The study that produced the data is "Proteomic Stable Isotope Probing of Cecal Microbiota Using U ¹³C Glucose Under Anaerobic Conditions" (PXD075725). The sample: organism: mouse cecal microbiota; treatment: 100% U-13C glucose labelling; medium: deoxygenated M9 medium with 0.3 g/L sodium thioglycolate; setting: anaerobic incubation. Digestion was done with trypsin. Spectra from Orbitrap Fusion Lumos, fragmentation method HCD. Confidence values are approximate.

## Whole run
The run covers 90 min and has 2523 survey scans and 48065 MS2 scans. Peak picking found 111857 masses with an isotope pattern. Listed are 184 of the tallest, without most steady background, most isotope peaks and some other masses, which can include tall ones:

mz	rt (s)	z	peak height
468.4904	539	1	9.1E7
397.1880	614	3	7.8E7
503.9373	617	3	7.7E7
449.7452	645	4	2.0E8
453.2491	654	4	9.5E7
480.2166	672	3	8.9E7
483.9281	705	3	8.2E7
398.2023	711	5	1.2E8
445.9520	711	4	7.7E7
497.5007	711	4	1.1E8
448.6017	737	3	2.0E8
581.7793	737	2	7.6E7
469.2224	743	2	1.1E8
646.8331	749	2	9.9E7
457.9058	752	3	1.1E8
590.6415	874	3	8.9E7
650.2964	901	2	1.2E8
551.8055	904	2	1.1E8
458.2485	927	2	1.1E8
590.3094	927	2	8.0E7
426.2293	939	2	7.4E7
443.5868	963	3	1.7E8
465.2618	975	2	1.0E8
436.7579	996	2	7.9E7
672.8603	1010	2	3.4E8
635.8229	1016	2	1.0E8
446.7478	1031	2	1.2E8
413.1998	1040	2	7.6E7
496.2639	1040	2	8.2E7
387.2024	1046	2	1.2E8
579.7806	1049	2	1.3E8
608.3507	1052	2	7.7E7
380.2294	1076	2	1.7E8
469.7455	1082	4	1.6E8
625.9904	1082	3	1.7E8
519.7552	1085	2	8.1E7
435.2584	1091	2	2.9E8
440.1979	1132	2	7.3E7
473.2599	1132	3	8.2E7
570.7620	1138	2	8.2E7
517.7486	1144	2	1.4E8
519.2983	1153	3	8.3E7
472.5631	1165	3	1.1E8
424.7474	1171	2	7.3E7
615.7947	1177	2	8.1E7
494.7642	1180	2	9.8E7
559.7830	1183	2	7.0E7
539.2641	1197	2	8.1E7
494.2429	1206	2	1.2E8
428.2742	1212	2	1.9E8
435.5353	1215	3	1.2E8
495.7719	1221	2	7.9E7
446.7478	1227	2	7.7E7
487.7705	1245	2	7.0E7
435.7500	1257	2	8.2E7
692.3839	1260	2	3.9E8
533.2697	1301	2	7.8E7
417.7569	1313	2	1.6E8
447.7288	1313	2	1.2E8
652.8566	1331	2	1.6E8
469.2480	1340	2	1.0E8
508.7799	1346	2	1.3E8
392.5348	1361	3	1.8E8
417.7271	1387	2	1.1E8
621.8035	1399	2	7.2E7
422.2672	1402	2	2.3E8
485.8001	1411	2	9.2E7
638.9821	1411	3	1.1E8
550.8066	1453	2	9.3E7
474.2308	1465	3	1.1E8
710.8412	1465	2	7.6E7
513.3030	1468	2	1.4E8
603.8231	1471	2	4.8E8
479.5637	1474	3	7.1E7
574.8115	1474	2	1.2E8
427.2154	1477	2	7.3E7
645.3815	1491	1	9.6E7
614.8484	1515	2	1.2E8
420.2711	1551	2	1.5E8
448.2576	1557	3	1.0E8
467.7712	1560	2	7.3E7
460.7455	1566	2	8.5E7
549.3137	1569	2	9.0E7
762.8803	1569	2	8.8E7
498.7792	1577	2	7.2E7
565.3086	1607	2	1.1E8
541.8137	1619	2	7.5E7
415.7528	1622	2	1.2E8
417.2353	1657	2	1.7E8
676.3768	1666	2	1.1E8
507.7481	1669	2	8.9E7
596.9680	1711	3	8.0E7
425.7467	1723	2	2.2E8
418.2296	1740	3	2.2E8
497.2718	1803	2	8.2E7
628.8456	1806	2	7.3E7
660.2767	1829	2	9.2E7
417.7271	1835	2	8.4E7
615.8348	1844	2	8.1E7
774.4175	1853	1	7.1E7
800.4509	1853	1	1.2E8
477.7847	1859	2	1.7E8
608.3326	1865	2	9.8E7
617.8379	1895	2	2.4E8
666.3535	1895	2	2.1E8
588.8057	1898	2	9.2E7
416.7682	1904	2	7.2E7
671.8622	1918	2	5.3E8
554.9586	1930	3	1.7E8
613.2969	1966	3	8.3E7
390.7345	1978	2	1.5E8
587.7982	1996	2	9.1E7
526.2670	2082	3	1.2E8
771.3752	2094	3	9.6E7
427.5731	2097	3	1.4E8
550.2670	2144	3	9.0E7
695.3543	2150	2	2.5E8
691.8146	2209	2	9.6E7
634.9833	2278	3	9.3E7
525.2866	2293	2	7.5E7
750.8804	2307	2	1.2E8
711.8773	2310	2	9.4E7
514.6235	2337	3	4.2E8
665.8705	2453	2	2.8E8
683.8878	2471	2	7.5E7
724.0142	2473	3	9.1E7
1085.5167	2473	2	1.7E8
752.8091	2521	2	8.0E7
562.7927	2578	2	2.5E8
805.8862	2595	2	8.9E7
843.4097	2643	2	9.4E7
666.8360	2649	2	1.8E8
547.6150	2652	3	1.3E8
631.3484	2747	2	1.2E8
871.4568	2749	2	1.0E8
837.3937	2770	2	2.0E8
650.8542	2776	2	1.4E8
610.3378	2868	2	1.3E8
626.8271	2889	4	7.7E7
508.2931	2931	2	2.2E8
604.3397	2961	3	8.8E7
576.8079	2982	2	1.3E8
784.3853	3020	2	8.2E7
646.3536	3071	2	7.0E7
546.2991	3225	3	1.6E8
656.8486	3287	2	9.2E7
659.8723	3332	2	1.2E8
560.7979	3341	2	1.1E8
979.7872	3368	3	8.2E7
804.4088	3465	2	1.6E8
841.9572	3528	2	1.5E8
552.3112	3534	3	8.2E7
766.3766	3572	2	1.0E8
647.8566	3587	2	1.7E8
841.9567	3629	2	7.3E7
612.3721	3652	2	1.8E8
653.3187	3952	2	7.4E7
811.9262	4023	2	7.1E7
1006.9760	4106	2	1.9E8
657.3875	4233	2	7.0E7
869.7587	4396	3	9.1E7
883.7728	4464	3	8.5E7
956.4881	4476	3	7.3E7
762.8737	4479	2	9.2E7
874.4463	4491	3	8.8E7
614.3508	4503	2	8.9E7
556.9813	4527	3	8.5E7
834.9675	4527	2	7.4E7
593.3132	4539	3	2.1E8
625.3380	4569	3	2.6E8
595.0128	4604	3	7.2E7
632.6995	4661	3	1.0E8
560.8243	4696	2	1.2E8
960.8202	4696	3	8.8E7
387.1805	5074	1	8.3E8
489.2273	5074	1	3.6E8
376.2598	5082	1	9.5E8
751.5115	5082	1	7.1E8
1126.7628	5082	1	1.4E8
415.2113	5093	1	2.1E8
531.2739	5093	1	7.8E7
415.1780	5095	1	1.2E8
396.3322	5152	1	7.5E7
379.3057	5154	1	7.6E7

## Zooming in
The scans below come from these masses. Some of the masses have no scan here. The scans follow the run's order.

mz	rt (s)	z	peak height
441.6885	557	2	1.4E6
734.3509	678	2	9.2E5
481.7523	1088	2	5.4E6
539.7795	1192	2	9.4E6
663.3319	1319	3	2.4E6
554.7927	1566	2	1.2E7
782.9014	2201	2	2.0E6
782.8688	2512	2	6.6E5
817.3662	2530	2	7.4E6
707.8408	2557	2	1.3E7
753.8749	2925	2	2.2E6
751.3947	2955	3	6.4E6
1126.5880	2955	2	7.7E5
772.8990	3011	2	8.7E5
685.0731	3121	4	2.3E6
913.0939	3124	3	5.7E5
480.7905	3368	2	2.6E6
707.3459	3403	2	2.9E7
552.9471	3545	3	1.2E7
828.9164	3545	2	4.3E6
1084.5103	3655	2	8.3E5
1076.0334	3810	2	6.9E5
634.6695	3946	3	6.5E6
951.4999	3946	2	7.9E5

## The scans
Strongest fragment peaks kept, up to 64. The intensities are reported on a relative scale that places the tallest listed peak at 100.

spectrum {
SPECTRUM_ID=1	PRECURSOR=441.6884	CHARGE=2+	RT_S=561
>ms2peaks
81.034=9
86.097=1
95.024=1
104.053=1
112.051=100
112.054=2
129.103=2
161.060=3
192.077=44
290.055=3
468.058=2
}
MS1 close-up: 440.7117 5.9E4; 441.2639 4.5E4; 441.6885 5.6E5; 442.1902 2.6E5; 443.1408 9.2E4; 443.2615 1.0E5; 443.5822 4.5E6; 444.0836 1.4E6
Explained peaks: 104.053 imm(M); 129.103 y1-H2O
Best hit: MEENMTK, 0.60

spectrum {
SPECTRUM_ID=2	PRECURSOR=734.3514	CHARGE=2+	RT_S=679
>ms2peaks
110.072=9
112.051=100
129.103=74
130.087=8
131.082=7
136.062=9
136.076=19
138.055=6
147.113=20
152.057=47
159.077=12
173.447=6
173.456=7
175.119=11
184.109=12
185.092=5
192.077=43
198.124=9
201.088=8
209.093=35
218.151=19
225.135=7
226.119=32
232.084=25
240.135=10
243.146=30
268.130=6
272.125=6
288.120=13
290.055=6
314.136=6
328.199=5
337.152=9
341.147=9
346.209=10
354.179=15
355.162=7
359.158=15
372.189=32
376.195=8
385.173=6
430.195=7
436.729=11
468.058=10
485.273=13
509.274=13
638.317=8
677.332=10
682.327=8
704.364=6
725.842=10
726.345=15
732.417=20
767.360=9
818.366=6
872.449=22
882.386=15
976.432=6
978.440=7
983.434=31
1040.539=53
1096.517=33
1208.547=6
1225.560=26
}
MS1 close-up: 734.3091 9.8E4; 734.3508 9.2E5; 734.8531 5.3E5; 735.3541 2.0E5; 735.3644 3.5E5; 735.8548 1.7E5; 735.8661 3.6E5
Explained peaks: 129.103 y1-H2O; 130.087 y1-NH3; 136.076 imm(Y); 147.113 y1; 218.151 y2; 225.135 b2-H2O; 226.119 b2-NH3; 243.146 b2; 328.199 y3-H2O; 346.209 y3; 354.179 b3-H2O; 355.162 b3-NH3; 372.189 b3; 485.273 b4; 509.274 y4; 638.317 y5; 677.332 y11 2+; 725.842 prec-NH3 2+; 726.345 prec-NH3 2+ 13C; 767.360 y6; 882.386 y7; 983.434 y8; 1096.517 y9; 1225.560 y10
Best hit: NKELTDEEYQAK, 0.99

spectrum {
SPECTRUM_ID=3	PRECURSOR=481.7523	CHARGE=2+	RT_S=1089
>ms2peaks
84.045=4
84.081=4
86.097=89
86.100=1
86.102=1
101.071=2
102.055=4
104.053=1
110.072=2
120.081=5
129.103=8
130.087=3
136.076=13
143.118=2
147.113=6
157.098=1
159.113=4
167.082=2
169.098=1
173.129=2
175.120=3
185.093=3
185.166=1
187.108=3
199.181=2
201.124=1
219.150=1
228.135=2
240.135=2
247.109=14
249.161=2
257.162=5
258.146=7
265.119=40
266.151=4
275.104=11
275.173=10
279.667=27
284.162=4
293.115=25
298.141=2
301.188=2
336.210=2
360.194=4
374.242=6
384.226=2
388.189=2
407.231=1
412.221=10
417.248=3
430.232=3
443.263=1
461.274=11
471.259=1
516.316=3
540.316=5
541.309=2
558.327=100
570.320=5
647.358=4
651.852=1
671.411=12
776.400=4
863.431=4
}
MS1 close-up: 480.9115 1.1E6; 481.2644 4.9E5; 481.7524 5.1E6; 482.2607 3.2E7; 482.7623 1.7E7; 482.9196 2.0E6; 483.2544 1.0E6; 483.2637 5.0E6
Explained peaks: 84.045 imm(E-H2O); 86.097 imm(L/I); 102.055 imm(E); 104.053 imm(M); 159.113 a2; 169.098 b2-H2O; 175.120 y1; 187.108 b2; 298.141 b3-H2O; 417.248 y3; 516.316 y4; 647.358 y5; 776.400 y6; 863.431 y7
Best hit: VSEMVIER, 0.99
Apparently also in the isolation window: EYIPSVQK (2+, m/z 482.26): 147.113 y1; 275.173 y2; 293.115 b2; 374.242 y3; 461.274 y4; 558.327 y5; 671.411 y6

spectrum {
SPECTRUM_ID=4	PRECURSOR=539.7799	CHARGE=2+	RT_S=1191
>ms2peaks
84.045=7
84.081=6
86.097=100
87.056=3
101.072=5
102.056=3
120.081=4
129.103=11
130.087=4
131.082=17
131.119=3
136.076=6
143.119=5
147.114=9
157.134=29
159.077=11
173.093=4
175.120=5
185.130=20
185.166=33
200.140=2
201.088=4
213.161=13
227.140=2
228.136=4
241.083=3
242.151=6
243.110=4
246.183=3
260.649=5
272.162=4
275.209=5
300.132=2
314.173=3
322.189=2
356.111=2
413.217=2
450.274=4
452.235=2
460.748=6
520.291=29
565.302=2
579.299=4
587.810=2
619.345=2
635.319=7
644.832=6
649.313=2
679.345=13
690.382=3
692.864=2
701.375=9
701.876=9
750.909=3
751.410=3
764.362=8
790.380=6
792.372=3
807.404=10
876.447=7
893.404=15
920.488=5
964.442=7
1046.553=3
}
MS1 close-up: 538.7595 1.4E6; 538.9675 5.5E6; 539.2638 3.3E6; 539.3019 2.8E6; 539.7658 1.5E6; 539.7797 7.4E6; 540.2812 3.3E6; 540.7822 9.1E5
Explained peaks: 84.045 imm(Q-NH3); 84.081 imm(K-NH3); 86.097 imm(L/I); 87.056 imm(N); 101.072 imm(Q); 120.081 imm(F); 129.103 y1-H2O; 130.087 y1-NH3; 131.082 a2; 147.114 y1; 159.077 b2; 246.183 y2; 272.162 b3; 450.274 y4; 452.235 y8-NH3 2+; 460.748 y8 2+; 565.302 y5; 679.345 y6; 790.380 y7-NH3; 807.404 y7; 920.488 y8
Best hit: SALQNDGFVK, 0.99
Apparently also in the isolation window: LAEEDPTFR (2+, m/z 539.26): 175.120 y1; 185.130 b2; 314.173 b3; 322.189 y2; 520.291 y4; 635.319 y5; 764.362 y6; 893.404 y7; 964.442 y8

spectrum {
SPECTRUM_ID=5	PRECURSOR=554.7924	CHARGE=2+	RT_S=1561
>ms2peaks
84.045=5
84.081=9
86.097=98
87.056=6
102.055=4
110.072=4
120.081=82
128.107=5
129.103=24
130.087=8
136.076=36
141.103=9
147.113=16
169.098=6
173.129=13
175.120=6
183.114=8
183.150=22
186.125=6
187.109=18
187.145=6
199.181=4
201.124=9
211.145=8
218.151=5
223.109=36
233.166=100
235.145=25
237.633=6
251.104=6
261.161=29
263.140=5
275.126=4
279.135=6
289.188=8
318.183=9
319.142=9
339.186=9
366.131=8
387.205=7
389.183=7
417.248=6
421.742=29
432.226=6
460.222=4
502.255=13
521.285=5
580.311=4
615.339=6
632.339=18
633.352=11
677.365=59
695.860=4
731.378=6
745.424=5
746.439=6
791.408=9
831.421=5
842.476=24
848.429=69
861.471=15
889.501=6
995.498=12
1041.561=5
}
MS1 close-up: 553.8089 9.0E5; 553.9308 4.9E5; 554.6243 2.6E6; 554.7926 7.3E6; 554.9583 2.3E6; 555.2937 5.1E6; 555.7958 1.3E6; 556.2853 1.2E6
Explained peaks: 84.045 imm(Q-NH3); 84.081 imm(K-NH3); 86.097 imm(L/I); 87.056 imm(N); 120.081 imm(F); 129.103 y1-H2O; 130.087 y1-NH3; 136.076 imm(Y); 147.113 y1; 201.124 y2-NH3; 218.151 y2; 233.166 a2; 261.161 b2; 289.188 y3; 318.183 b3; 319.142 internal FGN; 339.186 y6 2+; 389.183 internal PYQ; 417.248 y4; 432.226 b4; 460.222 internal PYQA; 580.311 y5; 677.365 y6; 791.408 y7; 848.429 y8; 995.498 y9
Best hit: LFGNPYQAAK, 0.99

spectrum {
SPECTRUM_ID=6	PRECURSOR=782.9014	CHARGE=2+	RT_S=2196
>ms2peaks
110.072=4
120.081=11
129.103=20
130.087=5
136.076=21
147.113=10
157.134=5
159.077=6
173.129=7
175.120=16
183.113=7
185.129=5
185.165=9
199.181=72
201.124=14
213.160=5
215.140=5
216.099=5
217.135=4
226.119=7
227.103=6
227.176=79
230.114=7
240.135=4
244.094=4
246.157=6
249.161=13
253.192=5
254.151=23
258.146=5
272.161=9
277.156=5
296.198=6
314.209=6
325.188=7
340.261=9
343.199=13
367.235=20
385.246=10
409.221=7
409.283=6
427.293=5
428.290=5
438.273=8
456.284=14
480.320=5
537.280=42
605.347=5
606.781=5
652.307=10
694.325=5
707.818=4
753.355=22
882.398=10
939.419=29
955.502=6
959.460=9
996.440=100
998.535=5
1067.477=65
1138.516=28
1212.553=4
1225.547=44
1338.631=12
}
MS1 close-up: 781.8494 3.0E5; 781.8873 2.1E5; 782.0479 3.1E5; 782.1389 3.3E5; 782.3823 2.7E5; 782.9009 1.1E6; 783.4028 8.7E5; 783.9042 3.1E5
Explained peaks: 136.076 imm(Y); 159.077 internal SA; 173.129 internal LS-CO; 175.120 y1; 183.113 internal LS-H2O; 199.181 a2; 201.124 internal LS; 227.176 b2; 230.114 internal SAA; 244.094 internal GGE; 246.157 y2; 254.151 internal LSA-H2O; 272.161 internal LSA; 296.198 internal LLS-H2O; 314.209 internal LLS; 340.261 b3; 343.199 internal LSAA; 385.246 internal LLSA; 409.221 y3; 409.283 b4-H2O; 427.293 b4; 480.320 b5-H2O; 537.280 y5; 652.307 y6; 753.355 y7; 882.398 y8; 939.419 y9; 996.440 y10; 1067.477 y11; 1138.516 y12; 1225.547 y13; 1338.631 y14
Best hit: LLLSAAGGETDGAYAR, 0.99

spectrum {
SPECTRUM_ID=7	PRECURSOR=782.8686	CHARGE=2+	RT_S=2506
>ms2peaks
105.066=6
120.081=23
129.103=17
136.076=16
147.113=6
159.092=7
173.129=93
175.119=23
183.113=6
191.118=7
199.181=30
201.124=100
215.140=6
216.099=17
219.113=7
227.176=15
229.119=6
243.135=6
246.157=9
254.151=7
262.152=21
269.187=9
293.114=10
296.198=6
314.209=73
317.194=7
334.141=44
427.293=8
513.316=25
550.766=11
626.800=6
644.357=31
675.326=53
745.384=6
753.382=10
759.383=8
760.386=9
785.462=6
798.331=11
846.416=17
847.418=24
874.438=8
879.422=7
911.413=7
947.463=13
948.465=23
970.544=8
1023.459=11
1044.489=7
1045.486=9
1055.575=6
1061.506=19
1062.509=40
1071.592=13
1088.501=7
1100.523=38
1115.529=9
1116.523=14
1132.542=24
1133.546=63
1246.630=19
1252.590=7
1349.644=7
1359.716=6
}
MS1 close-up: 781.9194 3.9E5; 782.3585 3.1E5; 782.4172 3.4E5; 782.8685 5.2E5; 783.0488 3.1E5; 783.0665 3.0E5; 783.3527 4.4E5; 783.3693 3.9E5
Explained peaks: 136.076 imm(Y); 175.119 y1; 216.099 b2; 262.152 y2; 626.800 y10 2+; 675.326 y11 2+; 798.331 y6; 911.413 y7; 1252.590 y10; 1349.644 y11
Best hit: SQPPMLIYEEDSR, 0.75

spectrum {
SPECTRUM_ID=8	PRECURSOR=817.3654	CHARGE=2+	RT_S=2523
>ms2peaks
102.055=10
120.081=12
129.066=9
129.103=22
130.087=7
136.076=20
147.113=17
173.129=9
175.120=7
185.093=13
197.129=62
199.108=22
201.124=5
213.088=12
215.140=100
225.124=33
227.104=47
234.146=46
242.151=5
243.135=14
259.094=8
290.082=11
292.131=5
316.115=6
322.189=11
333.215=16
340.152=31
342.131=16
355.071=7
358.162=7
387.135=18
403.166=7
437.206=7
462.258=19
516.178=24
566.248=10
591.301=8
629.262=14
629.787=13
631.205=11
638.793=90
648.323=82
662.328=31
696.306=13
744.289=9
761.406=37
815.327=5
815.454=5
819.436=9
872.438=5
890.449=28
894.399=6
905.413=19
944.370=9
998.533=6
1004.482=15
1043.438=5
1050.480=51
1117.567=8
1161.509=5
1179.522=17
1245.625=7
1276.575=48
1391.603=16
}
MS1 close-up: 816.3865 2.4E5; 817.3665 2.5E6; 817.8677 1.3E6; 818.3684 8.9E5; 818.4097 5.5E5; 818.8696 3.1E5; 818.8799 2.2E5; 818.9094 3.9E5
Explained peaks: 102.055 a1; 129.103 y1-H2O; 130.087 y1-NH3; 147.113 y1; 185.093 internal DP-CO; 199.108 internal PE-CO; 213.088 internal DP; 215.140 a2; 225.124 b2-H2O; 227.104 internal PE; 234.146 y2; 243.135 b2; 259.094 internal EE; 290.082 internal EC[Carbamidomethyl]; 316.115 internal GEE; 333.215 y3; 340.152 b3-H2O; 342.131 internal DPE; 358.162 b3; 387.135 internal PEC[Carbamidomethyl]; 403.166 internal C[Carbamidomethyl]EI; 437.206 b4-H2O; 462.258 y4; 516.178 internal PEC[Carbamidomethyl]E; 566.248 b5-H2O; 591.301 y5; 629.262 internal PEC[Carbamidomethyl]EI; 629.787 y11-H2O 2+; 638.793 y11 2+; 648.323 y6; 696.306 y12 2+; 744.289 b6; 761.406 y7; 872.438 y8-H2O; 890.449 y8; 1043.438 b9; 1050.480 y9; 1161.509 y10-H2O; 1179.522 y10; 1276.575 y11; 1391.603 y12
Best hit: EIDPEC[Carbamidomethyl]EIGEEVSK, 0.99

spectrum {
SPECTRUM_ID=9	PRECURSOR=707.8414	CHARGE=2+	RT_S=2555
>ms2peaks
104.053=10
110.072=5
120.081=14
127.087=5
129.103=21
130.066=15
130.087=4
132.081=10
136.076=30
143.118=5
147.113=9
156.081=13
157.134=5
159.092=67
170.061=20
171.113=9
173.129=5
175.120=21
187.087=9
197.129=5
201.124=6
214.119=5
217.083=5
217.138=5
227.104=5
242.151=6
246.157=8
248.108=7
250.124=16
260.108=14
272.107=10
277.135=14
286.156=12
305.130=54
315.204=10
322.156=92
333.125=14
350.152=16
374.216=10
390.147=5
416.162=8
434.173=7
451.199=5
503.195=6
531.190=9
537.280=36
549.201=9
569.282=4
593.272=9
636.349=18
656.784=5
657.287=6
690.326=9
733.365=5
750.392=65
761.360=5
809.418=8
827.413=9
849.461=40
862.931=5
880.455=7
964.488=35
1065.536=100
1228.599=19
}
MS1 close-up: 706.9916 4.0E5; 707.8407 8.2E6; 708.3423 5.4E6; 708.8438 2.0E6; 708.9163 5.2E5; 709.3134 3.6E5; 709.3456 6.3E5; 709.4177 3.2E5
Explained peaks: 136.076 imm(Y); 159.092 imm(W); 175.120 y1; 214.119 internal VN; 217.083 internal TD; 246.157 y2; 322.156 a2; 350.152 b2; 374.216 y3; 451.199 b3; 537.280 y4; 636.349 y5; 733.365 y6-NH3; 750.392 y6; 849.461 y7; 964.488 y8; 1065.536 y9; 1228.599 y10
Best hit: WYTDVNVYQAR, 0.99

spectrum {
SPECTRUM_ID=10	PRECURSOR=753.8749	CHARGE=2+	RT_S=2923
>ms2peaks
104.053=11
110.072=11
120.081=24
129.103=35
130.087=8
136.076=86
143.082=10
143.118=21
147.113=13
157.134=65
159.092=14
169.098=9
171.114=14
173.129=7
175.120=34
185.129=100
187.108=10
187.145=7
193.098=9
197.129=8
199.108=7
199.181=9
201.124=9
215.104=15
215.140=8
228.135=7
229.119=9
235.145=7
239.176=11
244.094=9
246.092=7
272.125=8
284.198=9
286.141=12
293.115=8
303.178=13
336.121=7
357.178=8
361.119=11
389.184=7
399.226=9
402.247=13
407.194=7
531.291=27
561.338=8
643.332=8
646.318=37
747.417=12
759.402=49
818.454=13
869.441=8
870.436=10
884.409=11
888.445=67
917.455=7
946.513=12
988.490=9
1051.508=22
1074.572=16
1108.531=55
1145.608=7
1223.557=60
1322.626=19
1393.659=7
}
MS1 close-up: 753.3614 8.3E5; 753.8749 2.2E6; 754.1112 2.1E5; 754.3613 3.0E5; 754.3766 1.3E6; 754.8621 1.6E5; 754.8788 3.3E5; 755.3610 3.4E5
Explained peaks: 136.076 imm(Y); 143.118 internal AV-CO; 157.134 a2; 171.114 internal AV; 175.120 y1; 185.129 b2; 187.108 internal VD-CO; 201.124 internal LD-CO; 215.104 internal VD; 228.135 internal VQ; 229.119 internal LD; 272.125 internal VDG; 284.198 b3; 286.141 internal AVD; 293.115 internal YE; 303.178 y2; 336.121 internal DGY; 357.178 internal EVQ; 399.226 b4; 402.247 y3; 531.291 y4; 646.318 y5; 759.402 y6; 870.436 y7-H2O; 888.445 y7; 1051.508 y8; 1108.531 y9; 1223.557 y10; 1322.626 y11; 1393.659 y12
Best hit: IAVDGYELDEVQR, 0.99
Apparently also in the isolation window: MNDAGAQAWATLTR (2+, m/z 753.36): 246.092 b2; 361.119 b3; 561.338 y5; 747.417 y6; 818.454 y7; 946.513 y8; 1074.572 y10; 1145.608 y11

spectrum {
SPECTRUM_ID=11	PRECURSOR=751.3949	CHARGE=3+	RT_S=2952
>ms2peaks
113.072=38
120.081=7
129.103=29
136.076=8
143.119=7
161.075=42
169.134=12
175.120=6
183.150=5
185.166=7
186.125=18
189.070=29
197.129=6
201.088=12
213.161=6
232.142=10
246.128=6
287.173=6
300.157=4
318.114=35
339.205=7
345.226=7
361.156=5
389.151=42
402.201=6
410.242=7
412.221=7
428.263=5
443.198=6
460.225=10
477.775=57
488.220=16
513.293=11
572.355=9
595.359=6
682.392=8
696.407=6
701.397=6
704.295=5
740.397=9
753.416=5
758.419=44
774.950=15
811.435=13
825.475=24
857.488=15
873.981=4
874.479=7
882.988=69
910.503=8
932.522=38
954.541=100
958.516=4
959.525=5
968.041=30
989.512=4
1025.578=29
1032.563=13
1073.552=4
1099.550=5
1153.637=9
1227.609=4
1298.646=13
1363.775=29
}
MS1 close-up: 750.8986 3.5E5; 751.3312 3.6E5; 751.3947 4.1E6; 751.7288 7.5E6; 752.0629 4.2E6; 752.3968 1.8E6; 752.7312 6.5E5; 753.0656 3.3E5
Explained peaks: 161.075 a2; 169.134 internal PV-CO; 175.120 y1; 186.125 internal GK; 189.070 b2; 197.129 internal PV; 201.088 internal EA; 232.142 y2; 287.173 internal TGK; 300.157 internal EAV; 318.114 b3; 339.205 internal PIQ; 345.226 y3; 361.156 a4; 389.151 b4; 402.201 internal DTGK; 410.242 internal PIQA; 460.225 a5; 477.775 y9 2+; 488.220 b5; 513.293 y10 2+; 572.355 y5; 682.392 y13 2+; 701.397 y6; 704.295 b7; 758.419 y7; 774.950 y15 2+; 825.475 y16 2+; 857.488 y8; 873.981 y17-H2O 2+; 874.479 y17-NH3 2+; 882.988 y17 2+; 932.522 y18 2+; 954.541 y9; 959.525 y19-NH3 2+; 968.041 y19 2+; 1025.578 y10; 1032.563 y20 2+; 1099.550 b11; 1153.637 y11; 1227.609 b12; 1298.646 b13; 1363.775 y13
Best hit: GMEAVDTGKPIQAPVGENILGR, 0.99

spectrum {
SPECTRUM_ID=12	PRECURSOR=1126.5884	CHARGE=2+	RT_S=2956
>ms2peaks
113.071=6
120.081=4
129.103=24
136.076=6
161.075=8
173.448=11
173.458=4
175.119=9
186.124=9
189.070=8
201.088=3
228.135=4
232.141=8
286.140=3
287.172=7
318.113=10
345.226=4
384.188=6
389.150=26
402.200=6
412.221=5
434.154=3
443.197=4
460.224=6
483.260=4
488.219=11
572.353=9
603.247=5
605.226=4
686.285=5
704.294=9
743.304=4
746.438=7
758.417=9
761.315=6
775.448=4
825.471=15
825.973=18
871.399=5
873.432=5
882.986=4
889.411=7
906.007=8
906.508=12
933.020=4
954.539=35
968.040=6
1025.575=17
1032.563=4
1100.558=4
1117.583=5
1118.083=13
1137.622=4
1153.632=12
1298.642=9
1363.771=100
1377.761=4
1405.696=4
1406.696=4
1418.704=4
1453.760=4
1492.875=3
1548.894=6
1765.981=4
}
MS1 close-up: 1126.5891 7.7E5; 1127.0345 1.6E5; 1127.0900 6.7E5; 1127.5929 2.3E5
The same neutral mass as scan 11, in a different charge state and at about the same time. Shared peaks include that scan's y9, y10, y11, y13, y16 2+, y17 2+, y19 2+ and y20 2+.
Explained peaks: 161.075 a2; 175.119 y1; 186.124 internal GK; 189.070 b2; 201.088 internal EA; 228.135 internal NI; 232.141 y2; 286.140 internal AVD; 287.172 internal TGK; 318.113 b3; 345.226 y3; 389.150 b4; 402.200 internal DTGK; 460.224 a5; 488.219 b5; 572.353 y5; 603.247 b6; 686.285 b7-H2O; 704.294 b7; 743.304 b8-H2O; 746.438 y14 2+; 758.417 y7; 761.315 b8; 825.471 y16 2+; 825.973 y16 2+ 13C; 871.399 b9-H2O; 882.986 y17 2+; 889.411 b9; 954.539 y9; 968.040 y19 2+; 1025.575 y10; 1032.563 y20 2+; 1117.583 prec-H2O 2+; 1118.083 prec-NH3 2+; 1153.632 y11; 1298.642 b13; 1363.771 y13; 1548.894 y15
Best hit: GMEAVDTGKPIQAPVGENILGR, 0.99

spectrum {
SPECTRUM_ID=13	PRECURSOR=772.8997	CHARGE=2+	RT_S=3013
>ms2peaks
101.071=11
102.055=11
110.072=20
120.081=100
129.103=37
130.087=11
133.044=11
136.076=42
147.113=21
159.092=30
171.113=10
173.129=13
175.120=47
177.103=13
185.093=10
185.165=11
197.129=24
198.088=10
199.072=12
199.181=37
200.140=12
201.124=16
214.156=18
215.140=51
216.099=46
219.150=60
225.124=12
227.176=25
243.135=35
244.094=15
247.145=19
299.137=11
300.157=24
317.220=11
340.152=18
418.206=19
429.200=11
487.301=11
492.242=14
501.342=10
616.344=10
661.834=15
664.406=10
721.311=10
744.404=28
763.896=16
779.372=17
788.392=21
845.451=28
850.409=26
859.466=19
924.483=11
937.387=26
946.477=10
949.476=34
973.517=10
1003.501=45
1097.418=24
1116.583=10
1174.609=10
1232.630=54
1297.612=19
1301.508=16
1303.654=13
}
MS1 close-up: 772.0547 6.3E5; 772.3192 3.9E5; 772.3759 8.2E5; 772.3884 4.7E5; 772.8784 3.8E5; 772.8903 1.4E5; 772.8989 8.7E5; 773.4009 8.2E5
Explained peaks: 101.071 a1; 102.055 imm(E); 175.120 y1; 214.156 a2; 225.124 b2-NH3; 763.896 prec-H2O 2+; 859.466 y7; 1174.609 y10; 1303.654 y11
Best hit: QLEDSLDTQLLNR, 0.90
Apparently also in the isolation window: LEGFC[Carbamidomethyl]SENDWMR (2+, m/z 772.32): 243.135 b2; 300.157 b3; 492.242 y3; 721.311 y5; 937.387 y7; 1097.418 y8; 1301.508 y10

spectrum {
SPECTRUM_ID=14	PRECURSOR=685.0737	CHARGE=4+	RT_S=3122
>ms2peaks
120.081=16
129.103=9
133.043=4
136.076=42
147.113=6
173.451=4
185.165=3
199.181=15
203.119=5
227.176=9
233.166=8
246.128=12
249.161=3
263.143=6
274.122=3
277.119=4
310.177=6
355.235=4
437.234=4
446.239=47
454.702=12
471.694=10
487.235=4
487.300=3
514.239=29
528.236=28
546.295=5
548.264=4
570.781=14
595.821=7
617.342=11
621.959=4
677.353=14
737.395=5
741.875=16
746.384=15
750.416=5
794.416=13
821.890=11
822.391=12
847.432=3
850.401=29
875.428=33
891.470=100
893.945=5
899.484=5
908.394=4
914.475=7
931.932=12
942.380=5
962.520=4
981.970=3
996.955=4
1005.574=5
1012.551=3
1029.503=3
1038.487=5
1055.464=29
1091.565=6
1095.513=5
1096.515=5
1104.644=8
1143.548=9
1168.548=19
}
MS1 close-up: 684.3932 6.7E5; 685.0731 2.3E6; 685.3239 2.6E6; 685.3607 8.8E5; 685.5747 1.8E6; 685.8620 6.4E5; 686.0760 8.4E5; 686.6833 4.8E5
Explained peaks: 120.081 imm(F); 129.103 y1-H2O; 133.043 imm(C(cam)); 136.076 imm(Y); 147.113 y1; 310.177 y2; 548.264 b9 2+; 595.821 y10 2+; 617.342 b5; 677.353 y11 2+; 741.875 y12 2+; 746.384 b6; 821.890 y13 2+; 822.391 y13 2+ 13C; 847.432 a7; 850.401 y14 2+; 875.428 b7; 931.932 y15 2+; 962.520 y8; 1038.487 b8; 1091.565 y9; 1095.513 b9; 1096.515 b9 13C
Best hit: IREFAEEYGC[Carbamidomethyl]EYVEGGRPWVYK, 0.99

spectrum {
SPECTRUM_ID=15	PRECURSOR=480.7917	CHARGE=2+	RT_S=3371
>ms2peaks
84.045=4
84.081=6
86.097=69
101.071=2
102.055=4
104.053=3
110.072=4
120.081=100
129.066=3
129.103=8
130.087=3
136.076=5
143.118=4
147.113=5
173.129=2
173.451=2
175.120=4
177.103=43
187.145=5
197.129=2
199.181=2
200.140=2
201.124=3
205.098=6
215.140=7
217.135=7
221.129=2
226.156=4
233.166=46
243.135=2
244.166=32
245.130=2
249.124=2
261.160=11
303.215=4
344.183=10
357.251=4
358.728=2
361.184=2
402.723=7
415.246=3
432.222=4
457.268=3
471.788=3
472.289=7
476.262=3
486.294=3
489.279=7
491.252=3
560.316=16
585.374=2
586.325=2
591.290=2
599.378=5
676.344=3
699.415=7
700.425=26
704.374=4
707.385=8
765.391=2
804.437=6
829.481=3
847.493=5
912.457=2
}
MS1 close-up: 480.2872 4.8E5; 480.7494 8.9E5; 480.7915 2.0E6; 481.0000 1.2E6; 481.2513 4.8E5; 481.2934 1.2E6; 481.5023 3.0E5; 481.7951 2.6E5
Explained peaks: 84.045 imm(E-H2O); 84.081 imm(K-NH3); 86.097 imm(L/I); 102.055 imm(E); 120.081 imm(F); 129.103 y1-H2O; 130.087 y1-NH3; 147.113 y1; 187.145 internal TL-CO; 197.129 internal TL-H2O; 215.140 internal TL; 221.129 internal FT-CO; 226.156 y2-H2O; 233.166 a2; 243.135 internal LE; 244.166 y2; 249.124 internal FT; 261.160 b2; 344.183 internal TLE; 357.251 y3; 415.246 y7-H2O 2+; 457.268 internal TLEI; 471.788 prec-H2O 2+; 486.294 y4; 491.252 internal FTLE; 586.325 b5-H2O; 599.378 y5; 699.415 b6-H2O; 700.425 y6; 829.481 y7-H2O; 847.493 y7
Best hit: LFTLEIPK, 0.99
Apparently also in the isolation window: GFAGELGHVTFPFAADRK (4+, m/z 480.75): 205.098 b2; 303.215 y2; 489.279 y4; 560.316 y5; 707.385 y6; 804.437 y7

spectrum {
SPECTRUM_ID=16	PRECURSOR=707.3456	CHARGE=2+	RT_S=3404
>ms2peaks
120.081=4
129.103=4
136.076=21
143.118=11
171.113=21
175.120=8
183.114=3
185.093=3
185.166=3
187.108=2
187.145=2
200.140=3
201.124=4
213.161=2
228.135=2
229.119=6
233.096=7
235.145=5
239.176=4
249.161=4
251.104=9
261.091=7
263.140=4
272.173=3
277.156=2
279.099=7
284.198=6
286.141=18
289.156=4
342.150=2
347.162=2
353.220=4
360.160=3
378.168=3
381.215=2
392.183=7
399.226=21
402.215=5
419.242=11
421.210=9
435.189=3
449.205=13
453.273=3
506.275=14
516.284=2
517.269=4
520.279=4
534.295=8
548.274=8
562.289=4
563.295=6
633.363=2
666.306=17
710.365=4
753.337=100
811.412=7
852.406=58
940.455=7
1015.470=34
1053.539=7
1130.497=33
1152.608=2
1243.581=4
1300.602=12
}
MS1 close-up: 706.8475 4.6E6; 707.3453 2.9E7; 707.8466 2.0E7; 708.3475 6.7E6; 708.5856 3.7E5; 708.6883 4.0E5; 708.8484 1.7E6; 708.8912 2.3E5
Explained peaks: 120.081 imm(F); 136.076 imm(Y); 143.118 a2; 171.113 b2; 175.120 y1; 185.093 internal SP; 187.108 internal VS; 201.124 internal LD-CO; 229.119 internal LD; 235.145 internal YV-CO; 251.104 internal DY-CO; 263.140 internal YV; 279.099 internal DY; 284.198 b3; 286.141 internal GLD; 378.168 internal DYV; 381.215 b4-H2O; 392.183 internal LDY; 399.226 b4; 402.215 y3-NH3; 419.242 y3; 449.205 internal GLDY; 506.275 y4; 534.295 a5; 562.289 b5; 666.306 y5; 753.337 y6; 852.406 y7; 1015.470 y8; 1130.497 y9; 1243.581 y10; 1300.602 y11
Best hit: IGLDYVSC[Carbamidomethyl]SPFR, 0.99
Apparently also in the isolation window: EMVLETFGAYPR (2+, m/z 706.85): 261.091 b2; 272.173 y2; 360.160 b3; 563.295 y5; 710.365 y6; 811.412 y7; 940.455 y8; 1053.539 y9; 1152.608 y10

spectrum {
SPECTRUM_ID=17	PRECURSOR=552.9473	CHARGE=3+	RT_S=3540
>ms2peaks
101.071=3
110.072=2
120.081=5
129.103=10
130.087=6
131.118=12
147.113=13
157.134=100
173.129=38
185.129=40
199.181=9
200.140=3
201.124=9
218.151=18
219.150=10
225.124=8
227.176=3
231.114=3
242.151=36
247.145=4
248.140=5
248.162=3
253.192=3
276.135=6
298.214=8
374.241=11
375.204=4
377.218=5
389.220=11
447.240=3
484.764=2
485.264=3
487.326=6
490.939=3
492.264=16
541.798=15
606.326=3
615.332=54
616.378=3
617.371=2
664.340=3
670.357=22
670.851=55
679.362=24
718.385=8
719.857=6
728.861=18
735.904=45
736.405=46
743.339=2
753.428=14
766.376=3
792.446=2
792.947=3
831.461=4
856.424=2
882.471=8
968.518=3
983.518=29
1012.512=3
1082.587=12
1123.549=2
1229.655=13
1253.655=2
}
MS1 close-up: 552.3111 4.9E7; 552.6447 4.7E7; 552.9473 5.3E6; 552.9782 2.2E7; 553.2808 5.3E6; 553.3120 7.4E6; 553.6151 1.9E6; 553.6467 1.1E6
Explained peaks: 110.072 imm(H); 129.103 y1-H2O; 130.087 y1-NH3; 147.113 y1; 173.129 a2; 201.124 b2; 248.162 y2; 484.764 y9 2+; 664.340 y12 2+; 719.857 y13-H2O 2+; 728.861 y13 2+; 831.461 y8; 968.518 y9
Best hit: TVEEVMHDAANVLTK, 0.90
Apparently also in the isolation window: ALLQFVTEHEIGVAK (3+, m/z 552.31): 185.129 b2; 218.151 y2; 298.214 b3; 374.241 y4; 487.326 y5; 753.428 y7; 882.471 y8; 983.518 y9; 1082.587 y10; 1229.655 y11

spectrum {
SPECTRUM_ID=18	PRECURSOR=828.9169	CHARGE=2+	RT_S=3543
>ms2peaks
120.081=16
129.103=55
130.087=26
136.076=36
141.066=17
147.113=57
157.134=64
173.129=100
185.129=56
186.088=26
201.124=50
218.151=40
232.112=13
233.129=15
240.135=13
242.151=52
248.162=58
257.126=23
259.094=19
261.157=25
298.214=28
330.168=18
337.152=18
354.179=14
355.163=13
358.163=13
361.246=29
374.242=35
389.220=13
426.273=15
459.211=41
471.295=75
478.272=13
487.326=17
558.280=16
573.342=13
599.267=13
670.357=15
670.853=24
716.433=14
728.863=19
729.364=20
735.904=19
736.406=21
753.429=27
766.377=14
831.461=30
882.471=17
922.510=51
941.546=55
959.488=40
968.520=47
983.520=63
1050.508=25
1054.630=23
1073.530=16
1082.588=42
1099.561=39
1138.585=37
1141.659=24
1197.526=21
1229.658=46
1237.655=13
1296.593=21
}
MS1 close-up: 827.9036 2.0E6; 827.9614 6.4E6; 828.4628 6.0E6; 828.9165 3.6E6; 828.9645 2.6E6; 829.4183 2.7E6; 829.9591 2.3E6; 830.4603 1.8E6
The same neutral mass as scan 17, at another charge and at about the same time. Recurring here: that scan's b2, y1, y2, y8, y9 and y13 2+.
Explained peaks: 129.103 y1-H2O; 130.087 y1-NH3; 147.113 y1; 173.129 a2; 201.124 b2; 248.162 y2; 257.126 internal AAN; 330.168 b3; 358.163 internal VEE; 361.246 y3; 459.211 b4; 558.280 b5; 599.267 b11 2+; 716.433 y7; 728.863 y13 2+; 729.364 y13 2+ 13C; 831.461 y8; 968.520 y9; 1099.561 y10; 1197.526 b11; 1296.593 b12
Best hit: TVEEVMHDAANVLTK, 0.99
Apparently also in the isolation window: ALLQFVTEHEIGVAK (2+, m/z 827.96): 185.129 b2; 218.151 y2; 298.214 b3; 374.242 y4; 426.273 b4; 487.326 y5; 573.342 b5; 753.429 y7; 882.471 y8; 983.520 y9; 1082.588 y10; 1229.658 y11

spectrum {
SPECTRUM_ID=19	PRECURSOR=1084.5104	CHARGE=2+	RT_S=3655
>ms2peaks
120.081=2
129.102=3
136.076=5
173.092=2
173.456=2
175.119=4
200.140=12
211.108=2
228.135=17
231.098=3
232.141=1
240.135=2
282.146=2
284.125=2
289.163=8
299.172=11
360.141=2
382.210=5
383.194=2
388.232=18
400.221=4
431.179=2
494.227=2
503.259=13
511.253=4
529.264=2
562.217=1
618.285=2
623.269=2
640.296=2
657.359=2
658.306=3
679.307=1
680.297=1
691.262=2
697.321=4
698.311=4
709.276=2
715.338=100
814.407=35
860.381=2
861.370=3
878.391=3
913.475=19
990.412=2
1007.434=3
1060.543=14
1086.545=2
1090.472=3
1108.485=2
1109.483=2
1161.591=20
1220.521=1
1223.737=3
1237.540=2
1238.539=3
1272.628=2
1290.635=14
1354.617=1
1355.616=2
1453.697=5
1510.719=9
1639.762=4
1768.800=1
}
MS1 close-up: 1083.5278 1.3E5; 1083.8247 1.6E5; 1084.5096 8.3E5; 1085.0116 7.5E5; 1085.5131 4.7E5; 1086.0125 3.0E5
Explained peaks: 120.081 imm(F); 136.076 imm(Y); 175.119 y1; 232.141 y2; 289.163 y3; 299.172 internal LAN; 382.210 b4-H2O; 383.194 b4-NH3; 388.232 y4; 400.221 b4; 503.259 y5; 511.253 b5-H2O; 529.264 b5; 618.285 y6; 640.296 b6-H2O; 658.306 b6; 697.321 b7-H2O; 860.381 b8-H2O; 861.370 b8-NH3; 878.391 b8; 990.412 b9-NH3; 1007.434 b9; 1161.591 y11; 1272.628 y12-H2O; 1290.635 y12; 1453.697 b13; 1510.719 y14; 1639.762 y15; 1768.800 y16
Best hit: TLANEEGYESFVIPDDVGGR, 0.65 / TLANEEGYESFIVPDDVGGR, 0.30
Two adjacent residues could be the other way round.

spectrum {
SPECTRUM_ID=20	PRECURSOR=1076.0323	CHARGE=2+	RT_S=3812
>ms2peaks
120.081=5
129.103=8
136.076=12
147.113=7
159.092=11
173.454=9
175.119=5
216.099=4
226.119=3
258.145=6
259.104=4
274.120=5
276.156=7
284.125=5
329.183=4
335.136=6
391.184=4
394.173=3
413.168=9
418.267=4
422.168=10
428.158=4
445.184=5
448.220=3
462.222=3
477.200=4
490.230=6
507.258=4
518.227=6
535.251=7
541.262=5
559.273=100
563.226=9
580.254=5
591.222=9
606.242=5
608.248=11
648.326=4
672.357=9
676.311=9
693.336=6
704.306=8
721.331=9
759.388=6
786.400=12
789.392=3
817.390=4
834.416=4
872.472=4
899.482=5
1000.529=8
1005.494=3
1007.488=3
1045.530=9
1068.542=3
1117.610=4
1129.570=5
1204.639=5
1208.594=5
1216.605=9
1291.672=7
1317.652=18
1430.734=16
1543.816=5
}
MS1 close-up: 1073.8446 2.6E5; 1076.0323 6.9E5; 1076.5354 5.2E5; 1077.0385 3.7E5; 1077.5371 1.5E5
Explained peaks: 129.103 y1-H2O; 136.076 imm(Y); 147.113 y1; 159.092 imm(W); 258.145 y2-H2O; 259.104 internal SGN; 274.120 b2; 276.156 y2; 284.125 internal PAD; 329.183 internal TIN; 335.136 internal GNY; 391.184 y3; 413.168 internal PADE; 422.168 internal SGNY; 428.158 b4-NH3; 445.184 b4; 448.220 internal GNYI; 462.222 y4; 541.262 y5-H2O; 559.273 y5; 580.254 a5; 591.222 b5-NH3; 608.248 b5; 672.357 y6; 693.336 a6; 704.306 b6-NH3; 721.331 b6; 786.400 y7; 817.390 b7-NH3; 834.416 b7; 899.482 y8; 1000.529 y9; 1129.570 y10; 1216.605 y11; 1317.652 y12; 1430.734 y13; 1543.816 y14
Best hit: WSGNYIITSETINIPADEK, 0.99

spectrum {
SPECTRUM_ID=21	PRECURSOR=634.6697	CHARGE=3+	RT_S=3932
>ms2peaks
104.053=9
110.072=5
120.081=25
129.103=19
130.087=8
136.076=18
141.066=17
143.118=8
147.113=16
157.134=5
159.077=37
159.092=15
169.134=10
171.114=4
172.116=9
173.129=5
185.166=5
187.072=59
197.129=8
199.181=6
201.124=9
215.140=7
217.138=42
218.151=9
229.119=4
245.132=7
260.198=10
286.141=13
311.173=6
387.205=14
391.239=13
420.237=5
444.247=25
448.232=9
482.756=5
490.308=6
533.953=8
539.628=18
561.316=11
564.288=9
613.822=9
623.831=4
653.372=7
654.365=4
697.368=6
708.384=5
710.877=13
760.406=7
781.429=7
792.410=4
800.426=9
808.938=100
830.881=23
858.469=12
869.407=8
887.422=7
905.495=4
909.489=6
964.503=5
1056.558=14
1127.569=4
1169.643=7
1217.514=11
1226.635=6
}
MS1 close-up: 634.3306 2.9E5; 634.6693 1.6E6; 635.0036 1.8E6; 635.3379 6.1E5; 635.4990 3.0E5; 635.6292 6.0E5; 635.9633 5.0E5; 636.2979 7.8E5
Explained peaks: 104.053 imm(M); 110.072 imm(H); 120.081 imm(F); 129.103 y1-H2O; 130.087 y1-NH3; 136.076 imm(Y); 147.113 y1; 159.077 a2; 169.134 internal VP-CO; 187.072 b2; 197.129 internal VP; 201.124 internal EV-CO; 217.138 internal ML-CO; 229.119 internal EV; 245.132 internal ML; 260.198 y2; 286.141 b3; 311.173 internal PVN; 391.239 y3; 448.232 internal PVNH; 490.308 y4; 539.628 y13 3+; 561.316 internal PVNHL; 653.372 y5; 708.384 internal PVNHLF; 710.877 y11 2+; 760.406 y12 2+; 781.429 y6; 800.426 y13-NH3 2+; 808.938 y13 2+; 858.469 y14 2+; 909.489 y7; 1056.558 y8; 1169.643 y9
Best hit: GEVPVNHLFQQYVMLK, 0.99

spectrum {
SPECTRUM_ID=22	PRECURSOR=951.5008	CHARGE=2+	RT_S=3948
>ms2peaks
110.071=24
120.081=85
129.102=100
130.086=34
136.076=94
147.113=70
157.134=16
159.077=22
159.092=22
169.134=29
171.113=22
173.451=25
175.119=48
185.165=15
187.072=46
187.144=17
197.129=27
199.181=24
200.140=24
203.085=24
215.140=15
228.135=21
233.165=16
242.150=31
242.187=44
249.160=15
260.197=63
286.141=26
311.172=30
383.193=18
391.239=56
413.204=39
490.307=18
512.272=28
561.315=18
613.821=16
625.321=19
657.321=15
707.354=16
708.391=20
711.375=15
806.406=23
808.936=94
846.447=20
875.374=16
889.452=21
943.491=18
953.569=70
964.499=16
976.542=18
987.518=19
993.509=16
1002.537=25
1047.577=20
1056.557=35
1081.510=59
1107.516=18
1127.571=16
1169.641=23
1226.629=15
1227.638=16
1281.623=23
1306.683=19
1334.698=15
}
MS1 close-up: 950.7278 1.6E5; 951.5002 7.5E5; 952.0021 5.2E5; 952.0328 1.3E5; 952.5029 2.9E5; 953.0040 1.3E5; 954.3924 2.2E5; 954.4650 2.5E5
The same neutral mass as scan 21, at another charge and at about the same time. Shared peaks include scan 21's b3, y1, y2, y3, y4, y8, y9 and y13 2+.
Explained peaks: 110.071 imm(H); 120.081 imm(F); 129.102 y1-H2O; 130.086 y1-NH3; 136.076 imm(Y); 147.113 y1; 159.077 a2; 169.134 internal VP-CO; 187.072 b2; 197.129 internal VP; 242.187 y2-H2O; 260.197 y2; 286.141 b3; 311.172 internal PVN; 383.193 b4; 391.239 y3; 490.307 y4; 561.315 internal PVNHL; 625.321 b11 2+; 808.936 y13 2+; 846.447 b8; 993.509 b9; 1056.557 y8; 1169.641 y9
Best hit: GEVPVNHLFQQYVMLK, 0.99

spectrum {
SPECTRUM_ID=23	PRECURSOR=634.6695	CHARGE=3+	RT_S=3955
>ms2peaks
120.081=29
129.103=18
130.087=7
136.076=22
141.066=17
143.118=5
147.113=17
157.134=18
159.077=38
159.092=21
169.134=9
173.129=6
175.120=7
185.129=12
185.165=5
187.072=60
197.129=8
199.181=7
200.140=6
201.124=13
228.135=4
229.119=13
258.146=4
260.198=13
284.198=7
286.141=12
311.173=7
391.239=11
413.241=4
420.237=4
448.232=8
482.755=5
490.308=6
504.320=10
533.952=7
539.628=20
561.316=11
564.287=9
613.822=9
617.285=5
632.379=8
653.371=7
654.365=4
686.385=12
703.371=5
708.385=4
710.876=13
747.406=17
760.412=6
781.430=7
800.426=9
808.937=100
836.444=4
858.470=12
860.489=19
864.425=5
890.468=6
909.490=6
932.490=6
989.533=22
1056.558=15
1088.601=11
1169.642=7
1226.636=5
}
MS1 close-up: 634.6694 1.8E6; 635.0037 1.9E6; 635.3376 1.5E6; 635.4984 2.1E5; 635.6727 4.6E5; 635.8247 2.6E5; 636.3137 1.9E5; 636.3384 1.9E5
Same neutral mass as scan 22, in a different charge state and at about the same time. The peaks in common include scan 22's b3, y1, y2, y3, y4, y8, y9 and y13 2+.
Explained peaks: 120.081 imm(F); 129.103 y1-H2O; 130.087 y1-NH3; 136.076 imm(Y); 147.113 y1; 159.077 a2; 169.134 internal VP-CO; 187.072 b2; 197.129 internal VP; 201.124 internal EV-CO; 229.119 internal EV; 258.146 a3; 260.198 y2; 286.141 b3; 311.173 internal PVN; 391.239 y3; 448.232 internal PVNH; 490.308 y4; 539.628 y13 3+; 561.316 internal PVNHL; 653.371 y5; 708.385 internal PVNHLF; 710.876 y11 2+; 760.412 y12 2+; 781.430 y6; 800.426 y13-NH3 2+; 808.937 y13 2+; 858.470 y14 2+; 909.490 y7; 1056.558 y8; 1169.642 y9
Best hit: GEVPVNHLFQQYVMLK, 0.99

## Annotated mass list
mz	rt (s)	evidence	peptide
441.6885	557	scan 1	MEENMTK (uncertain)
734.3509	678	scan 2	NKELTDEEYQAK
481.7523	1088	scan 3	VSEMVIER
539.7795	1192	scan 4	SALQNDGFVK
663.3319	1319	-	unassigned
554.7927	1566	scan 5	LFGNPYQAAK
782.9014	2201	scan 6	LLLSAAGGETDGAYAR
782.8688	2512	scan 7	SQPPMLIYEEDSR (uncertain)
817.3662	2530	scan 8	EIDPEC[Carbamidomethyl]EIGEEVSK
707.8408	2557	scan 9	WYTDVNVYQAR
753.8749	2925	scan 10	IAVDGYELDEVQR
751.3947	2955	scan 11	GMEAVDTGKPIQAPVGENILGR
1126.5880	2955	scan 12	GMEAVDTGKPIQAPVGENILGR
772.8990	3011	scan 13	QLEDSLDTQLLNR
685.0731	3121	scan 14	IREFAEEYGC[Carbamidomethyl]EYVEGGRPWVYK
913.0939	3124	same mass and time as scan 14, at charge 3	IREFAEEYGC[Carbamidomethyl]EYVEGGRPWVYK
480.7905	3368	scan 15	LFTLEIPK
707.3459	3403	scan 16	IGLDYVSC[Carbamidomethyl]SPFR
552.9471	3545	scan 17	TVEEVMHDAANVLTK
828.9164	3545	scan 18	TVEEVMHDAANVLTK
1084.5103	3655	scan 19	TLANEEGYESFVIPDDVGGR (uncertain)
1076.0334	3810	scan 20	WSGNYIITSETINIPADEK
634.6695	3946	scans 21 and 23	GEVPVNHLFQQYVMLK
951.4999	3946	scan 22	GEVPVNHLFQQYVMLK